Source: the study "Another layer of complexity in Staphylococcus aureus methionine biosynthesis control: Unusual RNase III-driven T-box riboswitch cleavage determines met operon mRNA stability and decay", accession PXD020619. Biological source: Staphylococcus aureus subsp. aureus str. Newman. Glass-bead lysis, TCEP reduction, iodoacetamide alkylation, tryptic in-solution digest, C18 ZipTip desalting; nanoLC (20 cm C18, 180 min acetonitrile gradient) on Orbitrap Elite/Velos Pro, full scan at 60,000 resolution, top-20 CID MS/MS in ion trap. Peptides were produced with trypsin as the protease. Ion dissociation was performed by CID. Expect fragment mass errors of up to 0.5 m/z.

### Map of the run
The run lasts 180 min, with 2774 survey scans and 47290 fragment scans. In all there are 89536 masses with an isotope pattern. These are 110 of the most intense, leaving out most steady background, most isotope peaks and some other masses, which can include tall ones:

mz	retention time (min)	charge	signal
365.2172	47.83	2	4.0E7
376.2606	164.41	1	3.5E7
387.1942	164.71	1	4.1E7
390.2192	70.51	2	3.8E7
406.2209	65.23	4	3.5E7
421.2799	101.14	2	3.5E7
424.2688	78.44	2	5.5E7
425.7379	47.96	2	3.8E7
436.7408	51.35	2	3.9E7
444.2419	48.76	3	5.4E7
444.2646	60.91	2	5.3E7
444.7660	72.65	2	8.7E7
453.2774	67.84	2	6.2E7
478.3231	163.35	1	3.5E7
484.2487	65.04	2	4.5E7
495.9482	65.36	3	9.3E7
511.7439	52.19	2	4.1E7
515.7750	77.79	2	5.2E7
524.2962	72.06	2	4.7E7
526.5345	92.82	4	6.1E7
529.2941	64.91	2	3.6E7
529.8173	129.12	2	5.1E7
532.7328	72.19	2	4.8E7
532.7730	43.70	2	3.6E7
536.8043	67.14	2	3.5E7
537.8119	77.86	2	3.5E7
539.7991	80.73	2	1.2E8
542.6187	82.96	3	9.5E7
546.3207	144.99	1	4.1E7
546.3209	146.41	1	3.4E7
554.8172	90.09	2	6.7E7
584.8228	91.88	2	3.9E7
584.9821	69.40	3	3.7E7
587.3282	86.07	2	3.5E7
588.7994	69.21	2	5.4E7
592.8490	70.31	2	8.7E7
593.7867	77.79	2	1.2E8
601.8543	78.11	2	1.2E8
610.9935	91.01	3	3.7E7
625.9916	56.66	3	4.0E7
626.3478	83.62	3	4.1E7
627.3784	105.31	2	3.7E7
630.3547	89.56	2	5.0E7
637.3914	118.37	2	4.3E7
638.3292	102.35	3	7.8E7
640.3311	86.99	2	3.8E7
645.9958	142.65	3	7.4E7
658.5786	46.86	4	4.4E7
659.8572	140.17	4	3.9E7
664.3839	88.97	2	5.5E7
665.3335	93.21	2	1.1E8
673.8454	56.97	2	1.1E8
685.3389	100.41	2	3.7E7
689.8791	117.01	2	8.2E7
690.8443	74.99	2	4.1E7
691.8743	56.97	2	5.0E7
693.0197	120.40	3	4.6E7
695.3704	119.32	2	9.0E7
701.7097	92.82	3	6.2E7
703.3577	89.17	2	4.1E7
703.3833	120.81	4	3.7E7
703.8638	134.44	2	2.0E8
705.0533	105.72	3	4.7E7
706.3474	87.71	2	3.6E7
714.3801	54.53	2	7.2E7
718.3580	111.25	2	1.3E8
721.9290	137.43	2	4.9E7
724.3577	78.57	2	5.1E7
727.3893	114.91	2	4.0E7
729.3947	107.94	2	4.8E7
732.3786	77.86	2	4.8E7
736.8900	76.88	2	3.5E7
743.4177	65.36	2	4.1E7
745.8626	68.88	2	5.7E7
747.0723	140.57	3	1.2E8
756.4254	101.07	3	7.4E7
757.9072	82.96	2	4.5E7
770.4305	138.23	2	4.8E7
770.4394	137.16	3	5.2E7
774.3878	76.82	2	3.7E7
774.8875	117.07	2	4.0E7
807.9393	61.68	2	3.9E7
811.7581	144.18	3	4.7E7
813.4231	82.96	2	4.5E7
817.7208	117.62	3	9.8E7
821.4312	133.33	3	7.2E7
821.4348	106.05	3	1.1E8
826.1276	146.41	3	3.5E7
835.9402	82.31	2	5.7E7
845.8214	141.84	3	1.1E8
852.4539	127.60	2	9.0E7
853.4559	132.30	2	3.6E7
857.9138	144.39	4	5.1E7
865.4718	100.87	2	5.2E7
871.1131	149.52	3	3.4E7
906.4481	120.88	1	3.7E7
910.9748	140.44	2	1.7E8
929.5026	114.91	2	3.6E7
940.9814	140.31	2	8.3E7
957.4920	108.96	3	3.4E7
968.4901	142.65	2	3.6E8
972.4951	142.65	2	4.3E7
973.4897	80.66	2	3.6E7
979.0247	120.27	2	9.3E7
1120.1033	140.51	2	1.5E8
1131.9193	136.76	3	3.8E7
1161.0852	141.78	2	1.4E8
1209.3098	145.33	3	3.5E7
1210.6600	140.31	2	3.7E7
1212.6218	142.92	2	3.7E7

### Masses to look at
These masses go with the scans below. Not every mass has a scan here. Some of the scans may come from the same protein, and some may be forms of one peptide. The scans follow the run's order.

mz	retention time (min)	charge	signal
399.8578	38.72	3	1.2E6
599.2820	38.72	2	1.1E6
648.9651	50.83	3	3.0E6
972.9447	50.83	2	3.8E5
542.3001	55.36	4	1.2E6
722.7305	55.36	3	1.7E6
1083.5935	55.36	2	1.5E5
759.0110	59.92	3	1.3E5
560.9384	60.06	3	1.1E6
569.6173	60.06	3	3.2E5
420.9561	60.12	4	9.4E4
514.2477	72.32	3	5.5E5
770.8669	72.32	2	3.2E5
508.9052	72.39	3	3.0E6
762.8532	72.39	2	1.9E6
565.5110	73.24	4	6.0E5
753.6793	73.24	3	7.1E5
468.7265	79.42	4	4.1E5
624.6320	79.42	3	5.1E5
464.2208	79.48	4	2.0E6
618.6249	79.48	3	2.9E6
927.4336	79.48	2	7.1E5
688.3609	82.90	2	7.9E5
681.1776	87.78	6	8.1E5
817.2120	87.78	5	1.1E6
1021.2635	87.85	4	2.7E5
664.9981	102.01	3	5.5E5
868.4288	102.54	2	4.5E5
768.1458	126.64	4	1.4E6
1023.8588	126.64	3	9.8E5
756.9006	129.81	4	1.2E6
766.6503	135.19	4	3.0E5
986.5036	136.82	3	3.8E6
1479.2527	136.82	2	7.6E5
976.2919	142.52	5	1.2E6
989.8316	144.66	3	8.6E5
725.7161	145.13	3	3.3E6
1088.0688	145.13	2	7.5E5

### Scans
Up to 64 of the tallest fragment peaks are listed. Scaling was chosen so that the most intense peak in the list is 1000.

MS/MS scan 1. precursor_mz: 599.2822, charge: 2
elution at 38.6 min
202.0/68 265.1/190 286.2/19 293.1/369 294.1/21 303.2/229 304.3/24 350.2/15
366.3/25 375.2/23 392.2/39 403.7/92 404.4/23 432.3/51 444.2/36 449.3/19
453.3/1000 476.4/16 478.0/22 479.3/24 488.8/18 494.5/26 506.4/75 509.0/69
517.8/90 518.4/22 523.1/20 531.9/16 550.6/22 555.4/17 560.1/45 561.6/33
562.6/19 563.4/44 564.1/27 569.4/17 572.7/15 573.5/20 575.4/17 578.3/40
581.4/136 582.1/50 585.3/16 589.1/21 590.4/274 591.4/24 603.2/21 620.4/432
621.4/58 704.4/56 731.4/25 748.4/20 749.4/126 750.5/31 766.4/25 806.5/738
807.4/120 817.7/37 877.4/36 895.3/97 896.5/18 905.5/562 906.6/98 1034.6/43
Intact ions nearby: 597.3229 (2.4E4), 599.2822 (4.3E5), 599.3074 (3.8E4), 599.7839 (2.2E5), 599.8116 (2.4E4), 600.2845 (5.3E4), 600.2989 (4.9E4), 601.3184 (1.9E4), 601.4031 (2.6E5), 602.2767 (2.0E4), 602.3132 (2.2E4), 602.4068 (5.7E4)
Top candidate: YEVGEGMEKR
Confidence: near certain, 99%
Assigned peaks: y2 at 303.2, y3 at 432.3, y4 at 563.4, y5 at 620.4, y6 at 749.4, y7 at 806.5, y7++ at 403.7, y8 at 905.5, y8++ at 453.3, y9 at 1034.6, y9++ at 517.8, b2 at 293.1, b3 at 392.2, b5 at 578.3, b7 at 766.4, b8 at 895.3, y6-H2O at 731.4, b8-H2O at 877.4, a2 at 265.1, p-H2O++ at 590.4, y5 isotope at 621.4, y6 isotope at 750.5, y7 isotope at 807.4, b8 isotope at 896.5, y8 isotope at 906.6

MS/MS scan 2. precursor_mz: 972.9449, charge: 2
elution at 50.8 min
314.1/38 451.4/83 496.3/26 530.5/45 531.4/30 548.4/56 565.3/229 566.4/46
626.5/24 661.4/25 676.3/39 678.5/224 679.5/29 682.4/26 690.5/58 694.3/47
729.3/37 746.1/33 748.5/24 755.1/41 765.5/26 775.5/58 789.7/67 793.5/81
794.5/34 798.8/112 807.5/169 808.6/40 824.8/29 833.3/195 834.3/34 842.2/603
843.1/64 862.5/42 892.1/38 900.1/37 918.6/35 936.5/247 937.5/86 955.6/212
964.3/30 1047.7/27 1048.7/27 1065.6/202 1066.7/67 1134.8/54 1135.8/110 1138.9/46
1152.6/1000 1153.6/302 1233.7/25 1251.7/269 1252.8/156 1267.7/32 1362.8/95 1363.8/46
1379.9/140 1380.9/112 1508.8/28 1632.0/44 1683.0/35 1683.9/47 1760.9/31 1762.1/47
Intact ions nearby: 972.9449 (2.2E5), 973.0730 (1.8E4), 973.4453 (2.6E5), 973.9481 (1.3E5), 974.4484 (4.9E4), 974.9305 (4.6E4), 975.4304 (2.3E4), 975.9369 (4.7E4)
Top candidate: YVSSEQVSEEEINHER(+10)
Confidence: near certain, 99%
Assigned peaks: y3 at 451.4, y4 at 565.3, y5 at 678.5, y6 at 807.5, y7 at 936.5, y8 at 1065.6, y9 at 1152.6, y10 at 1251.7, y10++ at 626.5, y11 at 1379.9, y11++ at 690.5, y12 at 1508.8, y12++ at 755.1, y13++ at 798.8, y14 at 1683.0, y14++ at 842.2, b5 at 566.4, b6 at 694.3, b7 at 793.5, b11 at 1267.7, b15 at 1760.9, y5-NH3 at 661.4, y7-H2O at 918.6, y8-H2O at 1047.7, y9-H2O at 1134.8, y10-H2O at 1233.7, b6-H2O at 676.3, b7-H2O at 775.5, b8-H2O at 862.5, a7 at 765.5, b12-H2O or y11-NH3 at 1362.8, p-H2O++ at 964.3, y5 isotope at 679.5, b7 isotope at 794.5, y6 isotope at 808.6, y7 isotope at 937.5, y8 isotope at 1066.7, y9 isotope at 1153.6, y10 isotope at 1252.8, y11 isotope at 1380.9

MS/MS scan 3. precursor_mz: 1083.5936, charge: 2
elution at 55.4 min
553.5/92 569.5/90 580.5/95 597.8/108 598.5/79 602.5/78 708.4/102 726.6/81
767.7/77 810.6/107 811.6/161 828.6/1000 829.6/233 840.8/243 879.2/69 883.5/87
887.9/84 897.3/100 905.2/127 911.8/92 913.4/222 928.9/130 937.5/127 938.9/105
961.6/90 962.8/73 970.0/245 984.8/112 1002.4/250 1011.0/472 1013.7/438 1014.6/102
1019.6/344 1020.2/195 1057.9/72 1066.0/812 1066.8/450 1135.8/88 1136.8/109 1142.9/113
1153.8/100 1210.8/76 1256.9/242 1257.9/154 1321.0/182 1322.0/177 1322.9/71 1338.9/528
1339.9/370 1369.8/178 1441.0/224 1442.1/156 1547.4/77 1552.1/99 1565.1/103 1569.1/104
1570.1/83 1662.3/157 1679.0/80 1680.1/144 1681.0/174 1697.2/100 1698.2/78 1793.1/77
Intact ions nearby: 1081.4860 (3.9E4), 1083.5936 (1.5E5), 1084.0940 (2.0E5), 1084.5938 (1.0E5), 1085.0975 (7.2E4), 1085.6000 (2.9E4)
Top candidate: EVLKQQALNEGKPENIVEK
Confidence: near certain, 99%
Assigned peaks: y5 at 602.5, y7 at 828.6, y9 at 1013.7, y10 at 1142.9, y11 at 1256.9, y12 at 1369.8, y13 at 1441.0, y14 at 1569.1, y15 at 1697.2, y16++ at 913.4, y17++ at 970.0, b6 at 726.6, b10 at 1153.8, b11 at 1210.8, b12 at 1338.9, b14 at 1565.1, b18++ at 1011.0, y7-H2O at 810.6, y7-NH3 at 811.6, y15-NH3 at 1680.1, b5-H2O at 580.5, b6-H2O at 708.4, b10-H2O at 1135.8, b10-NH3 at 1136.8, b12-H2O at 1321.0, y7 isotope at 829.6, y9 isotope at 1014.6, y11 isotope at 1257.9, b12-H2O isotope at 1322.0, b12 isotope at 1339.9, y13 isotope at 1442.1, y14 isotope at 1570.1, y15-NH3 isotope at 1681.0, y15 isotope at 1698.2

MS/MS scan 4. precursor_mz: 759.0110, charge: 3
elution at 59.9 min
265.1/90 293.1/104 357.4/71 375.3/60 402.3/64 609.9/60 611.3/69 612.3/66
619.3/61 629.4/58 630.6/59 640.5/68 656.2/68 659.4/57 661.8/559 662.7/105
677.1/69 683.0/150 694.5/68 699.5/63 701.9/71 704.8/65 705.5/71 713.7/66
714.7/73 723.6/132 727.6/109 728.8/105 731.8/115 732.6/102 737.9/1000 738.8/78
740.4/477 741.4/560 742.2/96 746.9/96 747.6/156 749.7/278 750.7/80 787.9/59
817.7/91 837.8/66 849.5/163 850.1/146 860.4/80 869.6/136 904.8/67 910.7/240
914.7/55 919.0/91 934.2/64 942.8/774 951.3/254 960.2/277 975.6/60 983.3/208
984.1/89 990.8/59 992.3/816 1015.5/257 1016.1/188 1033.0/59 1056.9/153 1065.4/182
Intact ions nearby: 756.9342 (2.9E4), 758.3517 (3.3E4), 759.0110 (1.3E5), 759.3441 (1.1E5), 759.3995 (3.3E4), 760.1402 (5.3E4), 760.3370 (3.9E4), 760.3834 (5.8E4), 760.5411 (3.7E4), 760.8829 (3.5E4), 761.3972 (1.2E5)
Relative to scan 1, this peptide measures about 1077.46 Da heavier. The peaks in common include that scan's b2. Moved by the same mass, divided by the ion's charge: scan 1's y7++ to 942.8 (y16++ here), y8++ to 992.3 (y17++ here), y9++ to 1056.9 (y18++ here).
Top candidate: YEVGEGM(ox)EKREENFADEVK
Confidence: near certain, 99%
Assigned peaks: y3 at 375.3, y11++ at 683.0, y12++ at 747.6, y16++ at 942.8, y17++ at 992.3, y17+++ at 661.8, y18++ at 1056.9, b2 at 293.1, b12++ at 727.6, b17++ at 1015.5, b18++ at 1065.4, a2 at 265.1, y8 or b16++ at 951.3

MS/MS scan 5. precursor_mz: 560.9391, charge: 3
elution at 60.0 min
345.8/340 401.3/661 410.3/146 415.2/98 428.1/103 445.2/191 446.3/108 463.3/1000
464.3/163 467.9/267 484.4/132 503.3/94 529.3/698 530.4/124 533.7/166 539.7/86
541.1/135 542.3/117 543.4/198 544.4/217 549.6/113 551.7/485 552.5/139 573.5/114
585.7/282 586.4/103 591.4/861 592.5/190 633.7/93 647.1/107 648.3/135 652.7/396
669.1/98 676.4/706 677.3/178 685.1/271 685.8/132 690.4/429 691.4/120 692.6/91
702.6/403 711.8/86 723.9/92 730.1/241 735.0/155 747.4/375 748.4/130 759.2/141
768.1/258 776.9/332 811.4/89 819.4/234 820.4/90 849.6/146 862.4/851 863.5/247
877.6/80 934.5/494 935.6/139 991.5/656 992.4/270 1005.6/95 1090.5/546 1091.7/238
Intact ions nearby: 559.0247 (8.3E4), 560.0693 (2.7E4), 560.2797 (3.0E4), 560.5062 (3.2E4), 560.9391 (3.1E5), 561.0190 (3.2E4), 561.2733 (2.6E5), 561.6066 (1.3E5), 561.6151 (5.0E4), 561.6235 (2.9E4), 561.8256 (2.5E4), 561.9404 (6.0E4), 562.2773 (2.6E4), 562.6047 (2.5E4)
Top candidate: REENFADEVKGQMK
Confidence: near certain, 99%
Assigned peaks: y4 at 463.3, y5 at 591.4, y6 at 690.4, y6++ at 345.8, y7++ at 410.3, y8 at 934.5, y8++ at 467.9, y9 at 1005.6, y9++ at 503.3, b3 at 415.2, b4 at 529.3, b5 at 676.4, b6 at 747.4, b7 at 862.4, b8 at 991.5, b9 at 1090.5, b12++ at 702.6, b13++ at 768.1, a5 at 648.3, y4 isotope at 464.3, b4 isotope at 530.4, y5 isotope at 592.5, b5 isotope at 677.3, y6 isotope at 691.4, b6 isotope at 748.4, b7 isotope at 863.5, y8 isotope at 935.6, b8 isotope at 992.4, b9 isotope at 1091.7

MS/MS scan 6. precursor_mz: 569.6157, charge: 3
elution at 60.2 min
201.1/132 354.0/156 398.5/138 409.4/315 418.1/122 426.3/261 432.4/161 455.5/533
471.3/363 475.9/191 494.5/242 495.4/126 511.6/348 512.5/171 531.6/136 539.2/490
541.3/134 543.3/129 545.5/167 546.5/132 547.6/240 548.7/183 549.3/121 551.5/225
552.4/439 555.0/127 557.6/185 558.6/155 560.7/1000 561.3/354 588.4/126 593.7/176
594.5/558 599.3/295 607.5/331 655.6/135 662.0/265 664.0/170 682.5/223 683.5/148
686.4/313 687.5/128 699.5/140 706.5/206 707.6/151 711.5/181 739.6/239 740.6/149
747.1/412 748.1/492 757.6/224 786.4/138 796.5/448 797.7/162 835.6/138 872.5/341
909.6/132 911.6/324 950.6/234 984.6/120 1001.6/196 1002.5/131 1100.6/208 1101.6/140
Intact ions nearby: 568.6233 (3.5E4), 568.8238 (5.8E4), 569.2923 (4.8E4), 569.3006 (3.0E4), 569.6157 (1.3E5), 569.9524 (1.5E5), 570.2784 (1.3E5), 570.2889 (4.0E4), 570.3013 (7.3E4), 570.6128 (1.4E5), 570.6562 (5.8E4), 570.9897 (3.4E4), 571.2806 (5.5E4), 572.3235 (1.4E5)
Top candidate: R(+10)EENFADEVK(+8)GQMK(+8)
Confidence: near certain, 99%
Assigned peaks: y4 at 471.3, y5 at 607.5, y6 at 706.5, y6++ at 354.0, y7 at 835.6, y8 at 950.6, y8++ at 475.9, y9++ at 511.6, b4 at 539.2, b5 at 686.4, b7 at 872.5, b8 at 1001.6, b9 at 1100.6, b12++ at 711.5, b5 isotope at 687.5, b8 isotope at 1002.5, b9 isotope at 1101.6

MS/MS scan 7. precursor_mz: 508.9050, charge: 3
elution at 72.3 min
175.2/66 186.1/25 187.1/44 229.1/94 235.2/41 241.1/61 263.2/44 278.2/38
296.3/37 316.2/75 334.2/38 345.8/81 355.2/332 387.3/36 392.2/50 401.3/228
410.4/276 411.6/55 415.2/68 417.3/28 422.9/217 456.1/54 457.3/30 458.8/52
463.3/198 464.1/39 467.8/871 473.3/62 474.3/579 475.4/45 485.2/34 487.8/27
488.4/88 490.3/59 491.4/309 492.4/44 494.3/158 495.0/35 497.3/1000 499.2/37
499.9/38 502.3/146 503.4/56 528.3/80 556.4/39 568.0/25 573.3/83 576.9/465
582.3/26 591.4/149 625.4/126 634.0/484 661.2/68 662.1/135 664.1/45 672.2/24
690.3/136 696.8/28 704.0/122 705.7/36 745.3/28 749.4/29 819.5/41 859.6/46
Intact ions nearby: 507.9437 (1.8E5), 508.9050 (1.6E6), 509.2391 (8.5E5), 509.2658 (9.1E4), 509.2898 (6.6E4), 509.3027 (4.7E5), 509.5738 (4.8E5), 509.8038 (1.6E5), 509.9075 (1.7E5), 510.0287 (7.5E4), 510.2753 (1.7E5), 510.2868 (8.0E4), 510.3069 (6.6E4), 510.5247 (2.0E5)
Relative to scan 5, the neutral mass is about 156.10 Da lighter. The peaks in common include that scan's y4, y5, y6++ and y7++.
Top candidate: EENFADEVKGQMK
Confidence: near certain, 99%
Assigned peaks: y2 at 278.2, y4 at 463.3, y5 at 591.4, y6++ at 345.8, y7 at 819.5, y7++ at 410.4, y10++ at 576.9, y11++ at 634.0, y7-H2O++ at 401.3, y9-H2O++ at 494.3, b3-H2O at 355.2, b4-H2O at 502.3, y8++ or b8++ at 467.8, b5-H2O or y5-H2O at 573.3, y4 isotope at 464.1

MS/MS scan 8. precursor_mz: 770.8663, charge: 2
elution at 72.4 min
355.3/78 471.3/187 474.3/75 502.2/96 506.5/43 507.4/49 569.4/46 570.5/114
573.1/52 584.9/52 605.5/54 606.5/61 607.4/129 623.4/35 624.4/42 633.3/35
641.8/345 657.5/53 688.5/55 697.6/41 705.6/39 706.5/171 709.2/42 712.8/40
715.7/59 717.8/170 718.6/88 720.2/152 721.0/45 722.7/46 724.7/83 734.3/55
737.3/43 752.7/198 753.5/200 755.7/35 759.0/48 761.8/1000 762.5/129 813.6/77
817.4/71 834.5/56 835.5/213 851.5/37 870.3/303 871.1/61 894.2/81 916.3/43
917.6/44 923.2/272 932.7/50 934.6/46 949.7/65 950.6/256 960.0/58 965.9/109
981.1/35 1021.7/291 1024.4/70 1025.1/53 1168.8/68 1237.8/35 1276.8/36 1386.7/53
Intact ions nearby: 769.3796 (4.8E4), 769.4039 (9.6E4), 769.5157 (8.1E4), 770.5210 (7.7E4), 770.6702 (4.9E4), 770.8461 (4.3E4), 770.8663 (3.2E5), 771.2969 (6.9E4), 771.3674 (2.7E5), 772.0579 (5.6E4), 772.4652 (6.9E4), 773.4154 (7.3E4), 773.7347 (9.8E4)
Compared with scan 7, the neutral mass is about 16.02 Da heavier. Moved by the same mass, divided by the ion's charge: scan 7's y5 to 607.4, y7 to 835.5, y10++ to 584.9, y11++ to 641.8.
Top candidate: EENFADEVK(+8)GQMK(+8)
Confidence: near certain, 99%
Assigned peaks: y4 at 471.3, y5 at 607.4, y6 at 706.5, y7 at 835.5, y8 at 950.6, y9 at 1021.7, y10 at 1168.8, y10++ at 584.9, y11++ at 641.8, b12 at 1386.7, y8-H2O at 932.7, b3-H2O at 355.3, b4-H2O at 502.2, p-H2O++ at 761.8

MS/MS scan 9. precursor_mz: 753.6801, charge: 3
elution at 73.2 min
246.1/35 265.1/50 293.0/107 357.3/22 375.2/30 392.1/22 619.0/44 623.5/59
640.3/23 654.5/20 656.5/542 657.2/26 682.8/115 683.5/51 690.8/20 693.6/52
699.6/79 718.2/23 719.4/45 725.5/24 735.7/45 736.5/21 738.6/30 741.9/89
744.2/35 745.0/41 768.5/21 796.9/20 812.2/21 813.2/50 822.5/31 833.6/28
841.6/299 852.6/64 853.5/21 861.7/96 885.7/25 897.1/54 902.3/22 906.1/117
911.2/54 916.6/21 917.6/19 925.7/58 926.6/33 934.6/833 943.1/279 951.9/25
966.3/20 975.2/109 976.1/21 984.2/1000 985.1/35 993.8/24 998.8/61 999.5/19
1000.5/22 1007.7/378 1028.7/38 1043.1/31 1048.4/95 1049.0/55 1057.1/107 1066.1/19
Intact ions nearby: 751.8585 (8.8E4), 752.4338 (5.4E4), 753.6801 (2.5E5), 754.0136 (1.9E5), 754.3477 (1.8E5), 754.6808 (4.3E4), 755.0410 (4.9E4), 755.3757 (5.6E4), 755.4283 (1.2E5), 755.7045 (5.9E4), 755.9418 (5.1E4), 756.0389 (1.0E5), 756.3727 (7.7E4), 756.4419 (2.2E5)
Compared with scan 4, the neutral mass is about 15.99 Da lighter. Recurring here: that scan's b2, y3 and y11++. Shifted by that mass, divided by the ion's charge: scan 4's b12++ to 719.4, b17++ to 1007.7, b18++ to 1057.1, y16++ to 934.6, y17++ to 984.2.
Top candidate: YEVGEGMEKREENFADEVK
Confidence: near certain, 99%
Assigned peaks: y2 at 246.1, y3 at 375.2, y7 at 822.5, y10++ at 619.0, y11++ at 682.8, y14++ at 841.6, y15++ at 906.1, y16++ at 934.6, y17++ at 984.2, y17+++ at 656.5, b2 at 293.0, b3 at 392.1, b12++ at 719.4, b16++ at 943.1, b17++ at 1007.7, b18++ at 1057.1, y3-H2O at 357.3, y17-H2O++ at 975.2, a2 at 265.1

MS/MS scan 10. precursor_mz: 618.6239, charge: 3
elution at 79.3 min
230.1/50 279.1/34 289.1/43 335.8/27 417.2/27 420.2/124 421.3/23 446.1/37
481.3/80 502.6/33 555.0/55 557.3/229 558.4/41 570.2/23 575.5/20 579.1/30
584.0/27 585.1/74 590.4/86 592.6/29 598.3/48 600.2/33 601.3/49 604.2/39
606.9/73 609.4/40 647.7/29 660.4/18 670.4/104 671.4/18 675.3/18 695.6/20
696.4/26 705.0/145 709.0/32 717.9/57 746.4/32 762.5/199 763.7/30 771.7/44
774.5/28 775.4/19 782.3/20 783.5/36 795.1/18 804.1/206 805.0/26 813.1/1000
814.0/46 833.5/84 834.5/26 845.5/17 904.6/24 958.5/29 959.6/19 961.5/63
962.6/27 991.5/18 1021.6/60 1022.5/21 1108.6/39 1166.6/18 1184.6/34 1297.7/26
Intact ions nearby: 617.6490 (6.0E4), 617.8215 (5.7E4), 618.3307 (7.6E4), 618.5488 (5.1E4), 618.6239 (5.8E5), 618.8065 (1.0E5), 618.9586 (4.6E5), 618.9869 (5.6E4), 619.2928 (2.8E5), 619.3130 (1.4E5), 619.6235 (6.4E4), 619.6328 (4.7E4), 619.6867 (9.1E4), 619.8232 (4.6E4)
Top candidate: TKTDNDAFGAYLHMGGR
Confidence: near certain, 99%
Assigned peaks: y3 at 289.1, y4 at 420.2, y5 at 557.3, y5++ at 279.1, y6 at 670.4, y6++ at 335.8, y7 at 833.5, y7++ at 417.2, y8 at 904.6, y9 at 961.5, y9++ at 481.3, y10 at 1108.6, y11++ at 590.4, y13++ at 705.0, y14++ at 762.5, y15++ at 813.1, b2 at 230.1, b4 at 446.1, b6 at 675.3, b7 at 746.4, b10 at 1021.6, b11 at 1184.6, b12 at 1297.7, b13++ at 717.9, b14++ at 783.5, y15-H2O++ at 804.1, y4 isotope at 421.3, y5 isotope at 558.4, y6 isotope at 671.4, y7 isotope at 834.5, y9 isotope at 962.6, b10 isotope at 1022.5

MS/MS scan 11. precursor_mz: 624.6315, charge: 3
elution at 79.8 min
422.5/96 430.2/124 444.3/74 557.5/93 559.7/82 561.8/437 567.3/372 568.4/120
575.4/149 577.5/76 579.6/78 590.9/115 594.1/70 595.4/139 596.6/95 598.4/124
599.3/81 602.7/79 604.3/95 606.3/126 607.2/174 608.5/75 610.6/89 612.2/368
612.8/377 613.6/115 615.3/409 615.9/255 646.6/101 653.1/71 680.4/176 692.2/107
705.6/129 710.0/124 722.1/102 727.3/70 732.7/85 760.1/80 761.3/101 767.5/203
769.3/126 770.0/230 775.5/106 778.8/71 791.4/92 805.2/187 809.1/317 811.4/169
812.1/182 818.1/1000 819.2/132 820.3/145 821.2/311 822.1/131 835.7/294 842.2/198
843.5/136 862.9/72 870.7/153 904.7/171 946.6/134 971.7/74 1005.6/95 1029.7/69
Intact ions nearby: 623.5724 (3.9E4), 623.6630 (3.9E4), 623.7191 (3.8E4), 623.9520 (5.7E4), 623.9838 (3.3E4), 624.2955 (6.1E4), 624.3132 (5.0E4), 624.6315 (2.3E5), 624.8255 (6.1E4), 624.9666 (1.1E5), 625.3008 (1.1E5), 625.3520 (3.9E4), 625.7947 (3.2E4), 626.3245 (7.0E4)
Top candidate: TK(+8)TDNDAFGAYLHMGGR(+10)
Confidence: near certain, 99%
Assigned peaks: y4 at 430.2, y5 at 567.3, y6 at 680.4, y7 at 843.5, y7++ at 422.5, y9 at 971.7, y11++ at 595.4, y12++ at 653.1, y13++ at 710.0, y14++ at 767.5, y15++ at 818.1, b10 at 1029.7, b13++ at 722.1

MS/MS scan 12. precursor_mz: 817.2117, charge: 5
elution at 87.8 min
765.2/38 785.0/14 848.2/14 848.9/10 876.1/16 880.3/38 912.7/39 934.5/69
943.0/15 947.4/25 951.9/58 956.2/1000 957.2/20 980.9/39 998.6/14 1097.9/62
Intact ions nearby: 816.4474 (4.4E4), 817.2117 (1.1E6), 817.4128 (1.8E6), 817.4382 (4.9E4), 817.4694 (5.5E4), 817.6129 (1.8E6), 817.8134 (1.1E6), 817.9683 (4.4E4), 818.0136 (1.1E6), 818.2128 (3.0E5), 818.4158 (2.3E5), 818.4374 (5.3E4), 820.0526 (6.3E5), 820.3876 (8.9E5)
Top candidate: YVSSEQVSEEEINHEREVLKQQALNEGKPENIVEK
Confidence: toss-up, 60%
Assigned peaks: y8 at 956.2, b8 at 880.3, y8 isotope at 957.2

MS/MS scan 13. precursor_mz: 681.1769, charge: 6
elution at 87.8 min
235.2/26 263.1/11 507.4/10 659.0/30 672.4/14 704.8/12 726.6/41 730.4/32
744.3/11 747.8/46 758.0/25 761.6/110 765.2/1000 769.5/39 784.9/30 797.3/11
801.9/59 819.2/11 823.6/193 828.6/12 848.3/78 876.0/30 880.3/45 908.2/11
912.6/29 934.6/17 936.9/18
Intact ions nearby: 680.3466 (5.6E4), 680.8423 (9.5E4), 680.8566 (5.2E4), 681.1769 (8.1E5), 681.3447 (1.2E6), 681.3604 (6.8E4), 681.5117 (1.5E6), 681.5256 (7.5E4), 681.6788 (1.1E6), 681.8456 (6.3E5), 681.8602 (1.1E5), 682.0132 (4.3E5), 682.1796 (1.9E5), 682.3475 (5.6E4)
Top candidate: YVSSEQVSEEEINHEREVLKQQALNEGKPENIVEK
Confidence: toss-up, 60%
Assigned peaks: y14++ at 784.9, b8 at 880.3, a2 at 235.2, a7 at 765.2

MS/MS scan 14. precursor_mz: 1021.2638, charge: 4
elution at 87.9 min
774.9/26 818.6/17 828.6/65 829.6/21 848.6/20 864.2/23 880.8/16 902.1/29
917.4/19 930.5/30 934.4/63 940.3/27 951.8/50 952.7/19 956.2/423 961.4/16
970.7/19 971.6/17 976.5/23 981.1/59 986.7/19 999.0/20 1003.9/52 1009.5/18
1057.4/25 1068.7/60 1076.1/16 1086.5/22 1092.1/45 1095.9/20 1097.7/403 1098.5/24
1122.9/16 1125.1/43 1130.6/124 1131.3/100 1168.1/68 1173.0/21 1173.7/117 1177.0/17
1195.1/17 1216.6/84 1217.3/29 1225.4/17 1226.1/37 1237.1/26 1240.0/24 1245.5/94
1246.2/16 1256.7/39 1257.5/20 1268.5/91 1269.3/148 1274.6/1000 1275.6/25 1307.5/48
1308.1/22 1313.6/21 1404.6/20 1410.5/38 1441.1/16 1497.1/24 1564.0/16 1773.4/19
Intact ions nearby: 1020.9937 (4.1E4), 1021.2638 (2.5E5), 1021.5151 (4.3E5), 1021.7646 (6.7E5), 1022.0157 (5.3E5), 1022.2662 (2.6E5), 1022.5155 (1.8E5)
Top candidate: YVSSEQVSEEEINHEREVLKQQALNEGKPENIVEK
Confidence: very likely, 90%
Assigned peaks: y7 at 828.6, y8 at 956.2, y11 at 1256.7, y29+++ at 1130.6, y7 isotope at 829.6

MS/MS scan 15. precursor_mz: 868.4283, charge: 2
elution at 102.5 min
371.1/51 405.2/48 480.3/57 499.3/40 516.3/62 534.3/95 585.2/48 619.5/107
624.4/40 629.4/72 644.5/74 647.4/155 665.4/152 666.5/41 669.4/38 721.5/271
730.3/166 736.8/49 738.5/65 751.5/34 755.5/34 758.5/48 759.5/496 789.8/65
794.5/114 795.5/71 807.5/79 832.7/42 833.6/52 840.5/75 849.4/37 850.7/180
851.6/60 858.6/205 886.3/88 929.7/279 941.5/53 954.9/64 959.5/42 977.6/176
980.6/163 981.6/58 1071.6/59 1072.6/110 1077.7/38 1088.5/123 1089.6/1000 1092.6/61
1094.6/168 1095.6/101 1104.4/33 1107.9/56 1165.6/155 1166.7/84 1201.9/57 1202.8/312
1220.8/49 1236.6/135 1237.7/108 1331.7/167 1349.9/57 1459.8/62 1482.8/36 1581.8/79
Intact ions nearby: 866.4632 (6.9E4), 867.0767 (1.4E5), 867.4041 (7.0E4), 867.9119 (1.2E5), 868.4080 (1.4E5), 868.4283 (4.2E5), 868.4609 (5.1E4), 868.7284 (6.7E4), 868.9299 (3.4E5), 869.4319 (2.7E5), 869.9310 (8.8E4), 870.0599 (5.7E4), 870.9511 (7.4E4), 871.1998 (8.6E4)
Top candidate: YLQEIC(cam)AVDQDFVK(+8)
Confidence: near certain, 99%
Assigned peaks: y5 at 644.5, y6 at 759.5, y7 at 858.6, y8 at 929.7, y9 at 1089.6, y10 at 1202.8, y11 at 1331.7, y12 at 1459.8, y12++ at 730.3, b3 at 405.2, b4 at 534.3, b5 at 647.4, b6 at 807.5, b8 at 977.6, b9 at 1092.6, b12 at 1482.8, b13 at 1581.8, y4-NH3 at 499.3, y7-H2O at 840.5, y9-H2O at 1071.6, y9-NH3 at 1072.6, y12-H2O++ at 721.5, b5-H2O at 629.4, b8-H2O at 959.5, a5 at 619.5

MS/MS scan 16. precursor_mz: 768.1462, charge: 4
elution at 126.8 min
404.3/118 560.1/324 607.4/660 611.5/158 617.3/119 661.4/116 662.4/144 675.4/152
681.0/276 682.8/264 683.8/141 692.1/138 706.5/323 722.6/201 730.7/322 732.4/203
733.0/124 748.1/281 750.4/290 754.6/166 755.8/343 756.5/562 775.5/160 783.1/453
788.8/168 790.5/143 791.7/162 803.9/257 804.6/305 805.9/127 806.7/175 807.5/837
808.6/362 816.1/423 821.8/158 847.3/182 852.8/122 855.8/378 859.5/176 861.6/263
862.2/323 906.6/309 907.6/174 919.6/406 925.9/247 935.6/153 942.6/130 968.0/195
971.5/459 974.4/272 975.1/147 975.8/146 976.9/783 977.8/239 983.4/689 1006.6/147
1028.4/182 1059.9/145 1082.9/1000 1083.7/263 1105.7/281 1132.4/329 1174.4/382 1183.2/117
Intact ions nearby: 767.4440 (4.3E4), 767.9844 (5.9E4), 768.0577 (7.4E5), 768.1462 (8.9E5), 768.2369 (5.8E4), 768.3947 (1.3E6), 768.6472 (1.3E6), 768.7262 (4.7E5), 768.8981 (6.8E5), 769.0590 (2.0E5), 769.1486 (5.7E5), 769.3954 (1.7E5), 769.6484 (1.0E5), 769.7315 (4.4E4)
Top candidate: KYLQEIC(cam)AVDQDFVKNPDVTVEAFLK
Confidence: near certain, 99%
Assigned peaks: y5 at 607.4, y6 at 706.5, y7 at 807.5, y7++ at 404.3, y8 at 906.6, y10++ at 560.1, y12++ at 681.0, y13++ at 730.7, y15++ at 861.6, y17++ at 983.4, b5 at 662.4, b6 at 775.5, b7 at 935.6, b8 at 1006.6, b9 at 1105.7, b13++ at 805.9, b14++ at 855.8, b15++ at 919.6, b16++ at 976.9, b18++ at 1082.9, b19++ at 1132.4, y7-NH3 at 790.5, y7 isotope at 808.6, y8 isotope at 907.6

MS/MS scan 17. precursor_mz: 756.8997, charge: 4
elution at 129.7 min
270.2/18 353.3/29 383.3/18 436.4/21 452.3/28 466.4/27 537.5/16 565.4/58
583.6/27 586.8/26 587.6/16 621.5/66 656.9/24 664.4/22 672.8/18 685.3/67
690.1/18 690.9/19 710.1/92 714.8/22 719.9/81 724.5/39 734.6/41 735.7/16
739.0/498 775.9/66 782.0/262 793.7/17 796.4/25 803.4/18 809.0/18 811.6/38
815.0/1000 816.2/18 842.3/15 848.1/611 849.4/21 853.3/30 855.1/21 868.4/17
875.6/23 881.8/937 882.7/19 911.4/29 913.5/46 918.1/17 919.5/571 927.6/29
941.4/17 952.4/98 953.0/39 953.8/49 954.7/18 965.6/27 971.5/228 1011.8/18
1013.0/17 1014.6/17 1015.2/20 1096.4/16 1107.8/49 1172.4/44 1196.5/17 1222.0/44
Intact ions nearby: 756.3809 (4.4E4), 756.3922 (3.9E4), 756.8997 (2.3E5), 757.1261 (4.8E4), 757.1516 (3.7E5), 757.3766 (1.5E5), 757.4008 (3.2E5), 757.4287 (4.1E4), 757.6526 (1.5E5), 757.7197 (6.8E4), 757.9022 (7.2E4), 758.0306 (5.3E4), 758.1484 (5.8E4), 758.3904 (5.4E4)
Top candidate: IGVLTVVEGSTDEEAAR(+10)DVAMHIAAINPK(+8)
Confidence: near certain, 99%
Assigned peaks: y6 at 621.5, y7 at 734.6, y8++ at 436.4, y20+++ at 719.9, y21++ at 1107.8, y21+++ at 739.0, y22++ at 1172.4, y22+++ at 782.0, y23++ at 1222.0, y23+++ at 815.0, y24+++ at 848.1, y25+++ at 881.8, y26+++ at 919.5, y27+++ at 952.4, y28+++ at 971.5, b6 at 583.6, b8 at 811.6, b5-H2O at 466.4, b6-H2O at 565.4, b7-H2O at 664.4, y7 isotope at 735.7

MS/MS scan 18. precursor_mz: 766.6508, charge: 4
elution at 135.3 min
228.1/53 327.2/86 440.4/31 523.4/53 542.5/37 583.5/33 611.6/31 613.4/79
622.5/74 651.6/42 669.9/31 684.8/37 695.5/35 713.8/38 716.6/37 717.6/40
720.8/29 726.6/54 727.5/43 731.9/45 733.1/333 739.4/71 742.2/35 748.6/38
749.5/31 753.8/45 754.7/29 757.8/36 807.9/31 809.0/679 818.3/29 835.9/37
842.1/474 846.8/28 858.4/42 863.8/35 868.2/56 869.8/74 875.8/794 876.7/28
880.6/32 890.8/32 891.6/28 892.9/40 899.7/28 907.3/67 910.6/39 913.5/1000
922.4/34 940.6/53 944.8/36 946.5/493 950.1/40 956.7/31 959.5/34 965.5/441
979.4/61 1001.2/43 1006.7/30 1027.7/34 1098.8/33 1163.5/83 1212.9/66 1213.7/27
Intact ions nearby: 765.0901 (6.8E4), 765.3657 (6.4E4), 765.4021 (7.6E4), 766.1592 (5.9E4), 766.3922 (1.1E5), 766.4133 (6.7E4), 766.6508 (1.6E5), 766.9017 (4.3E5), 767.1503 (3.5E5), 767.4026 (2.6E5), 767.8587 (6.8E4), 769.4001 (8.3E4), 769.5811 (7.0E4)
Top candidate: (cam)-IGVLTVVEGSTDEEAARDVAMHIAAINPK
Confidence: very likely, 85%
Assigned peaks: y6 at 613.4, y21+++ at 733.1, y22++ at 1163.5, y23+++ at 809.0, y24+++ at 842.1, y25+++ at 875.8, y26+++ at 913.5, y27+++ at 946.5, y28+++ at 965.5, b2 at 228.1, b3 at 327.2, b4 at 440.4, b7 at 739.4, b17++ at 892.9

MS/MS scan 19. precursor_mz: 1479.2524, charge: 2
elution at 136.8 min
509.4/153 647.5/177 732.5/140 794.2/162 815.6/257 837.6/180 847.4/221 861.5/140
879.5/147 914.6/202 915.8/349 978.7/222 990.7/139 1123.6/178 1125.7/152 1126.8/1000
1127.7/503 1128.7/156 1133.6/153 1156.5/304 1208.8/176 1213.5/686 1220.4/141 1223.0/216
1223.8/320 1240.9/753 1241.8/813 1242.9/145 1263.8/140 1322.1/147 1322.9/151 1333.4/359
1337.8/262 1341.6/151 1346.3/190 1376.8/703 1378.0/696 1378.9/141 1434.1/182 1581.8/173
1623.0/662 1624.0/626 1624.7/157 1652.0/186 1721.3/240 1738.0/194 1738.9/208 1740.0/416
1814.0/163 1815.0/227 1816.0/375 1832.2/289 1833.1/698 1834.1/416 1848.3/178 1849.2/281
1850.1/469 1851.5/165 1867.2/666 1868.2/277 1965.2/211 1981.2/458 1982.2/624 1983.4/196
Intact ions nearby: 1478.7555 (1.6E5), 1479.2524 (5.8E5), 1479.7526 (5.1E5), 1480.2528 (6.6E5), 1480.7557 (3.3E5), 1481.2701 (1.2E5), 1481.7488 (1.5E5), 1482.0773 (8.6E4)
Compared with scan 15, this peptide measures about 1221.65 Da heavier. Recurring here: that scan's b5 and b13. Shifted by that mass: scan 15's y6 to 1981.2 (y17 here).
Top candidate: YLQEIC(cam)AVDQDFVK(+8)NPDVTVEAFLK(+8)
Confidence: very likely, 90%
Assigned peaks: y7 at 815.6, y8 at 914.6, y10 at 1126.8, y11 at 1240.9, y12 at 1376.8, y14 at 1623.0, y15 at 1738.0, y17 at 1981.2, y20++ at 1156.5, y23++ at 1341.6, b5 at 647.5, b13 at 1581.8, b15 at 1832.2, y16-NH3 at 1849.2, b7-NH3 at 861.5, b15-H2O at 1814.0, b15-NH3 at 1815.0, y10 isotope at 1127.7, y12 isotope at 1378.0, y14 isotope at 1624.0, y15 isotope at 1738.9, y17 isotope at 1982.2

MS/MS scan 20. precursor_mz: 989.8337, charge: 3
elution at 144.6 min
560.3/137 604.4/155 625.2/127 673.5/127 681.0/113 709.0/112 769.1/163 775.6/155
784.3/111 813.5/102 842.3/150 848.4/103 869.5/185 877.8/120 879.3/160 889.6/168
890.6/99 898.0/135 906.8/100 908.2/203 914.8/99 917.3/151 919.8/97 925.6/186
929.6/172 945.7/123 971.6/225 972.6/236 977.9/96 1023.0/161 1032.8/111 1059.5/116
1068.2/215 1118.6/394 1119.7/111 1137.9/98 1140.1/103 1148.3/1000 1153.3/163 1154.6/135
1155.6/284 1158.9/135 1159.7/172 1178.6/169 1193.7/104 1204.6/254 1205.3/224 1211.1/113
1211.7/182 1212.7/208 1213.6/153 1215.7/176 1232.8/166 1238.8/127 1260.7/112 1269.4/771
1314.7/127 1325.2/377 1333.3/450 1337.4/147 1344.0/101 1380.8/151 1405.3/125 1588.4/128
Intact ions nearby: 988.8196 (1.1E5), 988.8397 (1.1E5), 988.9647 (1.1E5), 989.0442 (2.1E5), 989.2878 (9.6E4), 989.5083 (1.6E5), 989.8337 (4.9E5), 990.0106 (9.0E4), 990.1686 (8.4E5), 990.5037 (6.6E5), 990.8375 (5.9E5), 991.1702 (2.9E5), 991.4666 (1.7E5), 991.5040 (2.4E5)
Top candidate: (+26)-YLQEIC(cam)AVDQDFVKNPDVTVEAFLK
Confidence: long shot, 35%
Assigned peaks: y11 at 1232.8, y12++ at 681.0, y18++ at 1032.8, y19++ at 1068.2, y20++ at 1148.3, y21++ at 1204.6, y22++ at 1269.4, y23++ at 1333.3, b4 at 560.3, b5 at 673.5, y11-NH3 at 1215.7, y16++ or b15++ at 925.6, y10 or b9 at 1118.6

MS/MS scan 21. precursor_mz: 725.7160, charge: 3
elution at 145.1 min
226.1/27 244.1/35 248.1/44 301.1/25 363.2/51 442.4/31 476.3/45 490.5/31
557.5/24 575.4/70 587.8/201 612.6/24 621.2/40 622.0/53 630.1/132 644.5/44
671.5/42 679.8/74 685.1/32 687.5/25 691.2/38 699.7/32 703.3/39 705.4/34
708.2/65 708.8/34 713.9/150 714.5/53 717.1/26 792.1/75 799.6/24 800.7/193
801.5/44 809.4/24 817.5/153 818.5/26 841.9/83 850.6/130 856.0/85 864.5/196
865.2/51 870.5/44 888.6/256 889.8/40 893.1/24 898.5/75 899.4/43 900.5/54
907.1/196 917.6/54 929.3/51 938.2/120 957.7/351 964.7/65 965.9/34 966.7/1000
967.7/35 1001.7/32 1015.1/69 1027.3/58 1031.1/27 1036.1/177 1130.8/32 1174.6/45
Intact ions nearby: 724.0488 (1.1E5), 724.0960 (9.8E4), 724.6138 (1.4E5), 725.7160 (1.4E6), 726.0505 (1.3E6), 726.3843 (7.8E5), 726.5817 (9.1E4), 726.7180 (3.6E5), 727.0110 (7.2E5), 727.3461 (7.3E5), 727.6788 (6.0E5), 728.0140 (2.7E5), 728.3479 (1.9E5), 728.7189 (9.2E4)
Top candidate: NEGFQELVKEIANQVLDTK
Confidence: near certain, 99%
Assigned peaks: y2 at 248.1, y3 at 363.2, y4 at 476.3, y5 at 575.4, y7 at 817.5, y8 at 888.6, y9 at 1001.7, y10 at 1130.8, y11++ at 630.1, y14++ at 800.7, y15++ at 864.5, y16++ at 938.2, y17++ at 966.7, y18++ at 1031.1, b2 at 244.1, b3 at 301.1, b6 at 705.4, b8 at 917.6, b10 at 1174.6, b10++ at 587.8, b11++ at 644.5, b15++ at 850.6, b16++ at 907.1, b17++ at 964.7, b18++ at 1015.1, y8-H2O at 870.5, y17-H2O++ at 957.7, b2-H2O at 226.1, b8-NH3 at 900.5, b15-H2O++ or b15-NH3++ at 841.9, y8 isotope at 889.8

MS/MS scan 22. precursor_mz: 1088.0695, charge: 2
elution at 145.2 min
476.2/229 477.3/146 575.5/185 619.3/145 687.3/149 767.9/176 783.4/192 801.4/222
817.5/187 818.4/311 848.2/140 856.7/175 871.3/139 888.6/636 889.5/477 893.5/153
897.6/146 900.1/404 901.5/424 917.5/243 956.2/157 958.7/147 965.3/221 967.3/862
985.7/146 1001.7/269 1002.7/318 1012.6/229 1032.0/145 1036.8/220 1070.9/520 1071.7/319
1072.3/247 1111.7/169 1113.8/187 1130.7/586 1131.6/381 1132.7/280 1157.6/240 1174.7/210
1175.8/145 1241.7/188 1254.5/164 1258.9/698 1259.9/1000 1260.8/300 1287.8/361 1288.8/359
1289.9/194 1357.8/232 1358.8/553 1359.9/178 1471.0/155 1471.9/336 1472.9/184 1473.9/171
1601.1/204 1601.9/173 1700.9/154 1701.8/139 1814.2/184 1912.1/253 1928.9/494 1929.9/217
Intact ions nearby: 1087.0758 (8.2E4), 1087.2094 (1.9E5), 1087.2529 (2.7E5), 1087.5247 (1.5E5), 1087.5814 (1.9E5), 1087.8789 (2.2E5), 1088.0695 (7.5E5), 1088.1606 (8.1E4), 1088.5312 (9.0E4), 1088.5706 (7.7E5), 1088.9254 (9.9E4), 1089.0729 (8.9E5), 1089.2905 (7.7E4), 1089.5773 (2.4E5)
Same neutral mass as scan 21, at another charge and at about the same time. Recurring here: scan 21's b8, b10, y4, y5, y7, y8, y9 and y10.
Top candidate: NEGFQELVKEIANQVLDTK
Confidence: near certain, 99%
Assigned peaks: y4 at 476.2, y5 at 575.5, y7 at 817.5, y8 at 888.6, y9 at 1001.7, y10 at 1130.7, y11 at 1258.9, y12 at 1357.8, y13 at 1471.0, b7 at 818.4, b8 at 917.5, b10 at 1174.7, b11 at 1287.8, b12 at 1358.8, y11-NH3 at 1241.7, b6-H2O at 687.3, b7-NH3 at 801.4, b10-NH3 at 1157.6, y10 isotope at 1131.6, b10 isotope at 1175.8, b11 isotope at 1288.8, b12 isotope at 1359.9

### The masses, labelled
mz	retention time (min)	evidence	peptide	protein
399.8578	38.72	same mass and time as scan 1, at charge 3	YEVGEGMEKR	tsf
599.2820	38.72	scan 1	YEVGEGMEKR	tsf
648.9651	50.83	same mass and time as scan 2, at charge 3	YVSSEQVSEEEINHER(+10)	tsf
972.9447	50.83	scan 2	YVSSEQVSEEEINHER(+10)	tsf
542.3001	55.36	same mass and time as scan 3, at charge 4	EVLKQQALNEGKPENIVEK	tsf
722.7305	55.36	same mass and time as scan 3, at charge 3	EVLKQQALNEGKPENIVEK	tsf
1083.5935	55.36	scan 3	EVLKQQALNEGKPENIVEK	tsf
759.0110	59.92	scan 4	YEVGEGM(ox)EKREENFADEVK	tsf
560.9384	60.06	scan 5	REENFADEVKGQMK	tsf
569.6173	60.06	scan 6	R(+10)EENFADEVK(+8)GQMK(+8)	tsf
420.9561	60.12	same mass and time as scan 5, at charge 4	REENFADEVKGQMK	tsf
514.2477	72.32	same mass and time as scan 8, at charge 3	EENFADEVK(+8)GQMK(+8)	tsf
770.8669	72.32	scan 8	EENFADEVK(+8)GQMK(+8)	tsf
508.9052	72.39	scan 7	EENFADEVKGQMK	tsf
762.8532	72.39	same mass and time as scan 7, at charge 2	EENFADEVKGQMK	tsf
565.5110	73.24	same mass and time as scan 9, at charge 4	YEVGEGMEKREENFADEVK	tsf
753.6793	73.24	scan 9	YEVGEGMEKREENFADEVK	tsf
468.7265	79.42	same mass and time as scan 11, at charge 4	TK(+8)TDNDAFGAYLHMGGR(+10)	tsf
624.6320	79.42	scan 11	TK(+8)TDNDAFGAYLHMGGR(+10)	tsf
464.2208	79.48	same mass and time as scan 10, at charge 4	TKTDNDAFGAYLHMGGR	tsf
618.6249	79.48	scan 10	TKTDNDAFGAYLHMGGR	tsf
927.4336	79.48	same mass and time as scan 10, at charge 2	TKTDNDAFGAYLHMGGR	tsf
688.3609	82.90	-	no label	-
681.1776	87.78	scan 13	YVSSEQVSEEEINHEREVLKQQALNEGKPENIVEK (uncertain)	tsf, if the peptide is right
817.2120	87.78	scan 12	YVSSEQVSEEEINHEREVLKQQALNEGKPENIVEK (uncertain)	tsf, if the peptide is right
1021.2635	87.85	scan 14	YVSSEQVSEEEINHEREVLKQQALNEGKPENIVEK	tsf
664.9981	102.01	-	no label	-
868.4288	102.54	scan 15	YLQEIC(cam)AVDQDFVK(+8)	tsf
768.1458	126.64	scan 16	KYLQEIC(cam)AVDQDFVKNPDVTVEAFLK	tsf
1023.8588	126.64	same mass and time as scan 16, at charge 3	KYLQEIC(cam)AVDQDFVKNPDVTVEAFLK	tsf
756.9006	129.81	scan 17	IGVLTVVEGSTDEEAAR(+10)DVAMHIAAINPK(+8)	tsf
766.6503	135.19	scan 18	(cam)-IGVLTVVEGSTDEEAARDVAMHIAAINPK	tsf
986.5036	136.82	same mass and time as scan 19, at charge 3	YLQEIC(cam)AVDQDFVK(+8)NPDVTVEAFLK(+8)	tsf
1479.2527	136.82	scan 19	YLQEIC(cam)AVDQDFVK(+8)NPDVTVEAFLK(+8)	tsf
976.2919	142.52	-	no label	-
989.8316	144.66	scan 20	(+26)-YLQEIC(cam)AVDQDFVKNPDVTVEAFLK (only a guess)	tsf, if the peptide is right
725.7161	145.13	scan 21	NEGFQELVKEIANQVLDTK	tsf
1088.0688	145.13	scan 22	NEGFQELVKEIANQVLDTK	tsf

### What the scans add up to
- Scans 1, 2, 3, 4, 5, 6, 7, 8, 9, 10, 11, 14, 15, 16, 17, 18, 19, 21 and 22: 13 peptides of Elongation factor Ts (tsf, P64054). These scans cover residues 86-104, 146-226, 234-259 and 271-293 of its 293 residues. Scans 12, 13 and 20 may belong here too.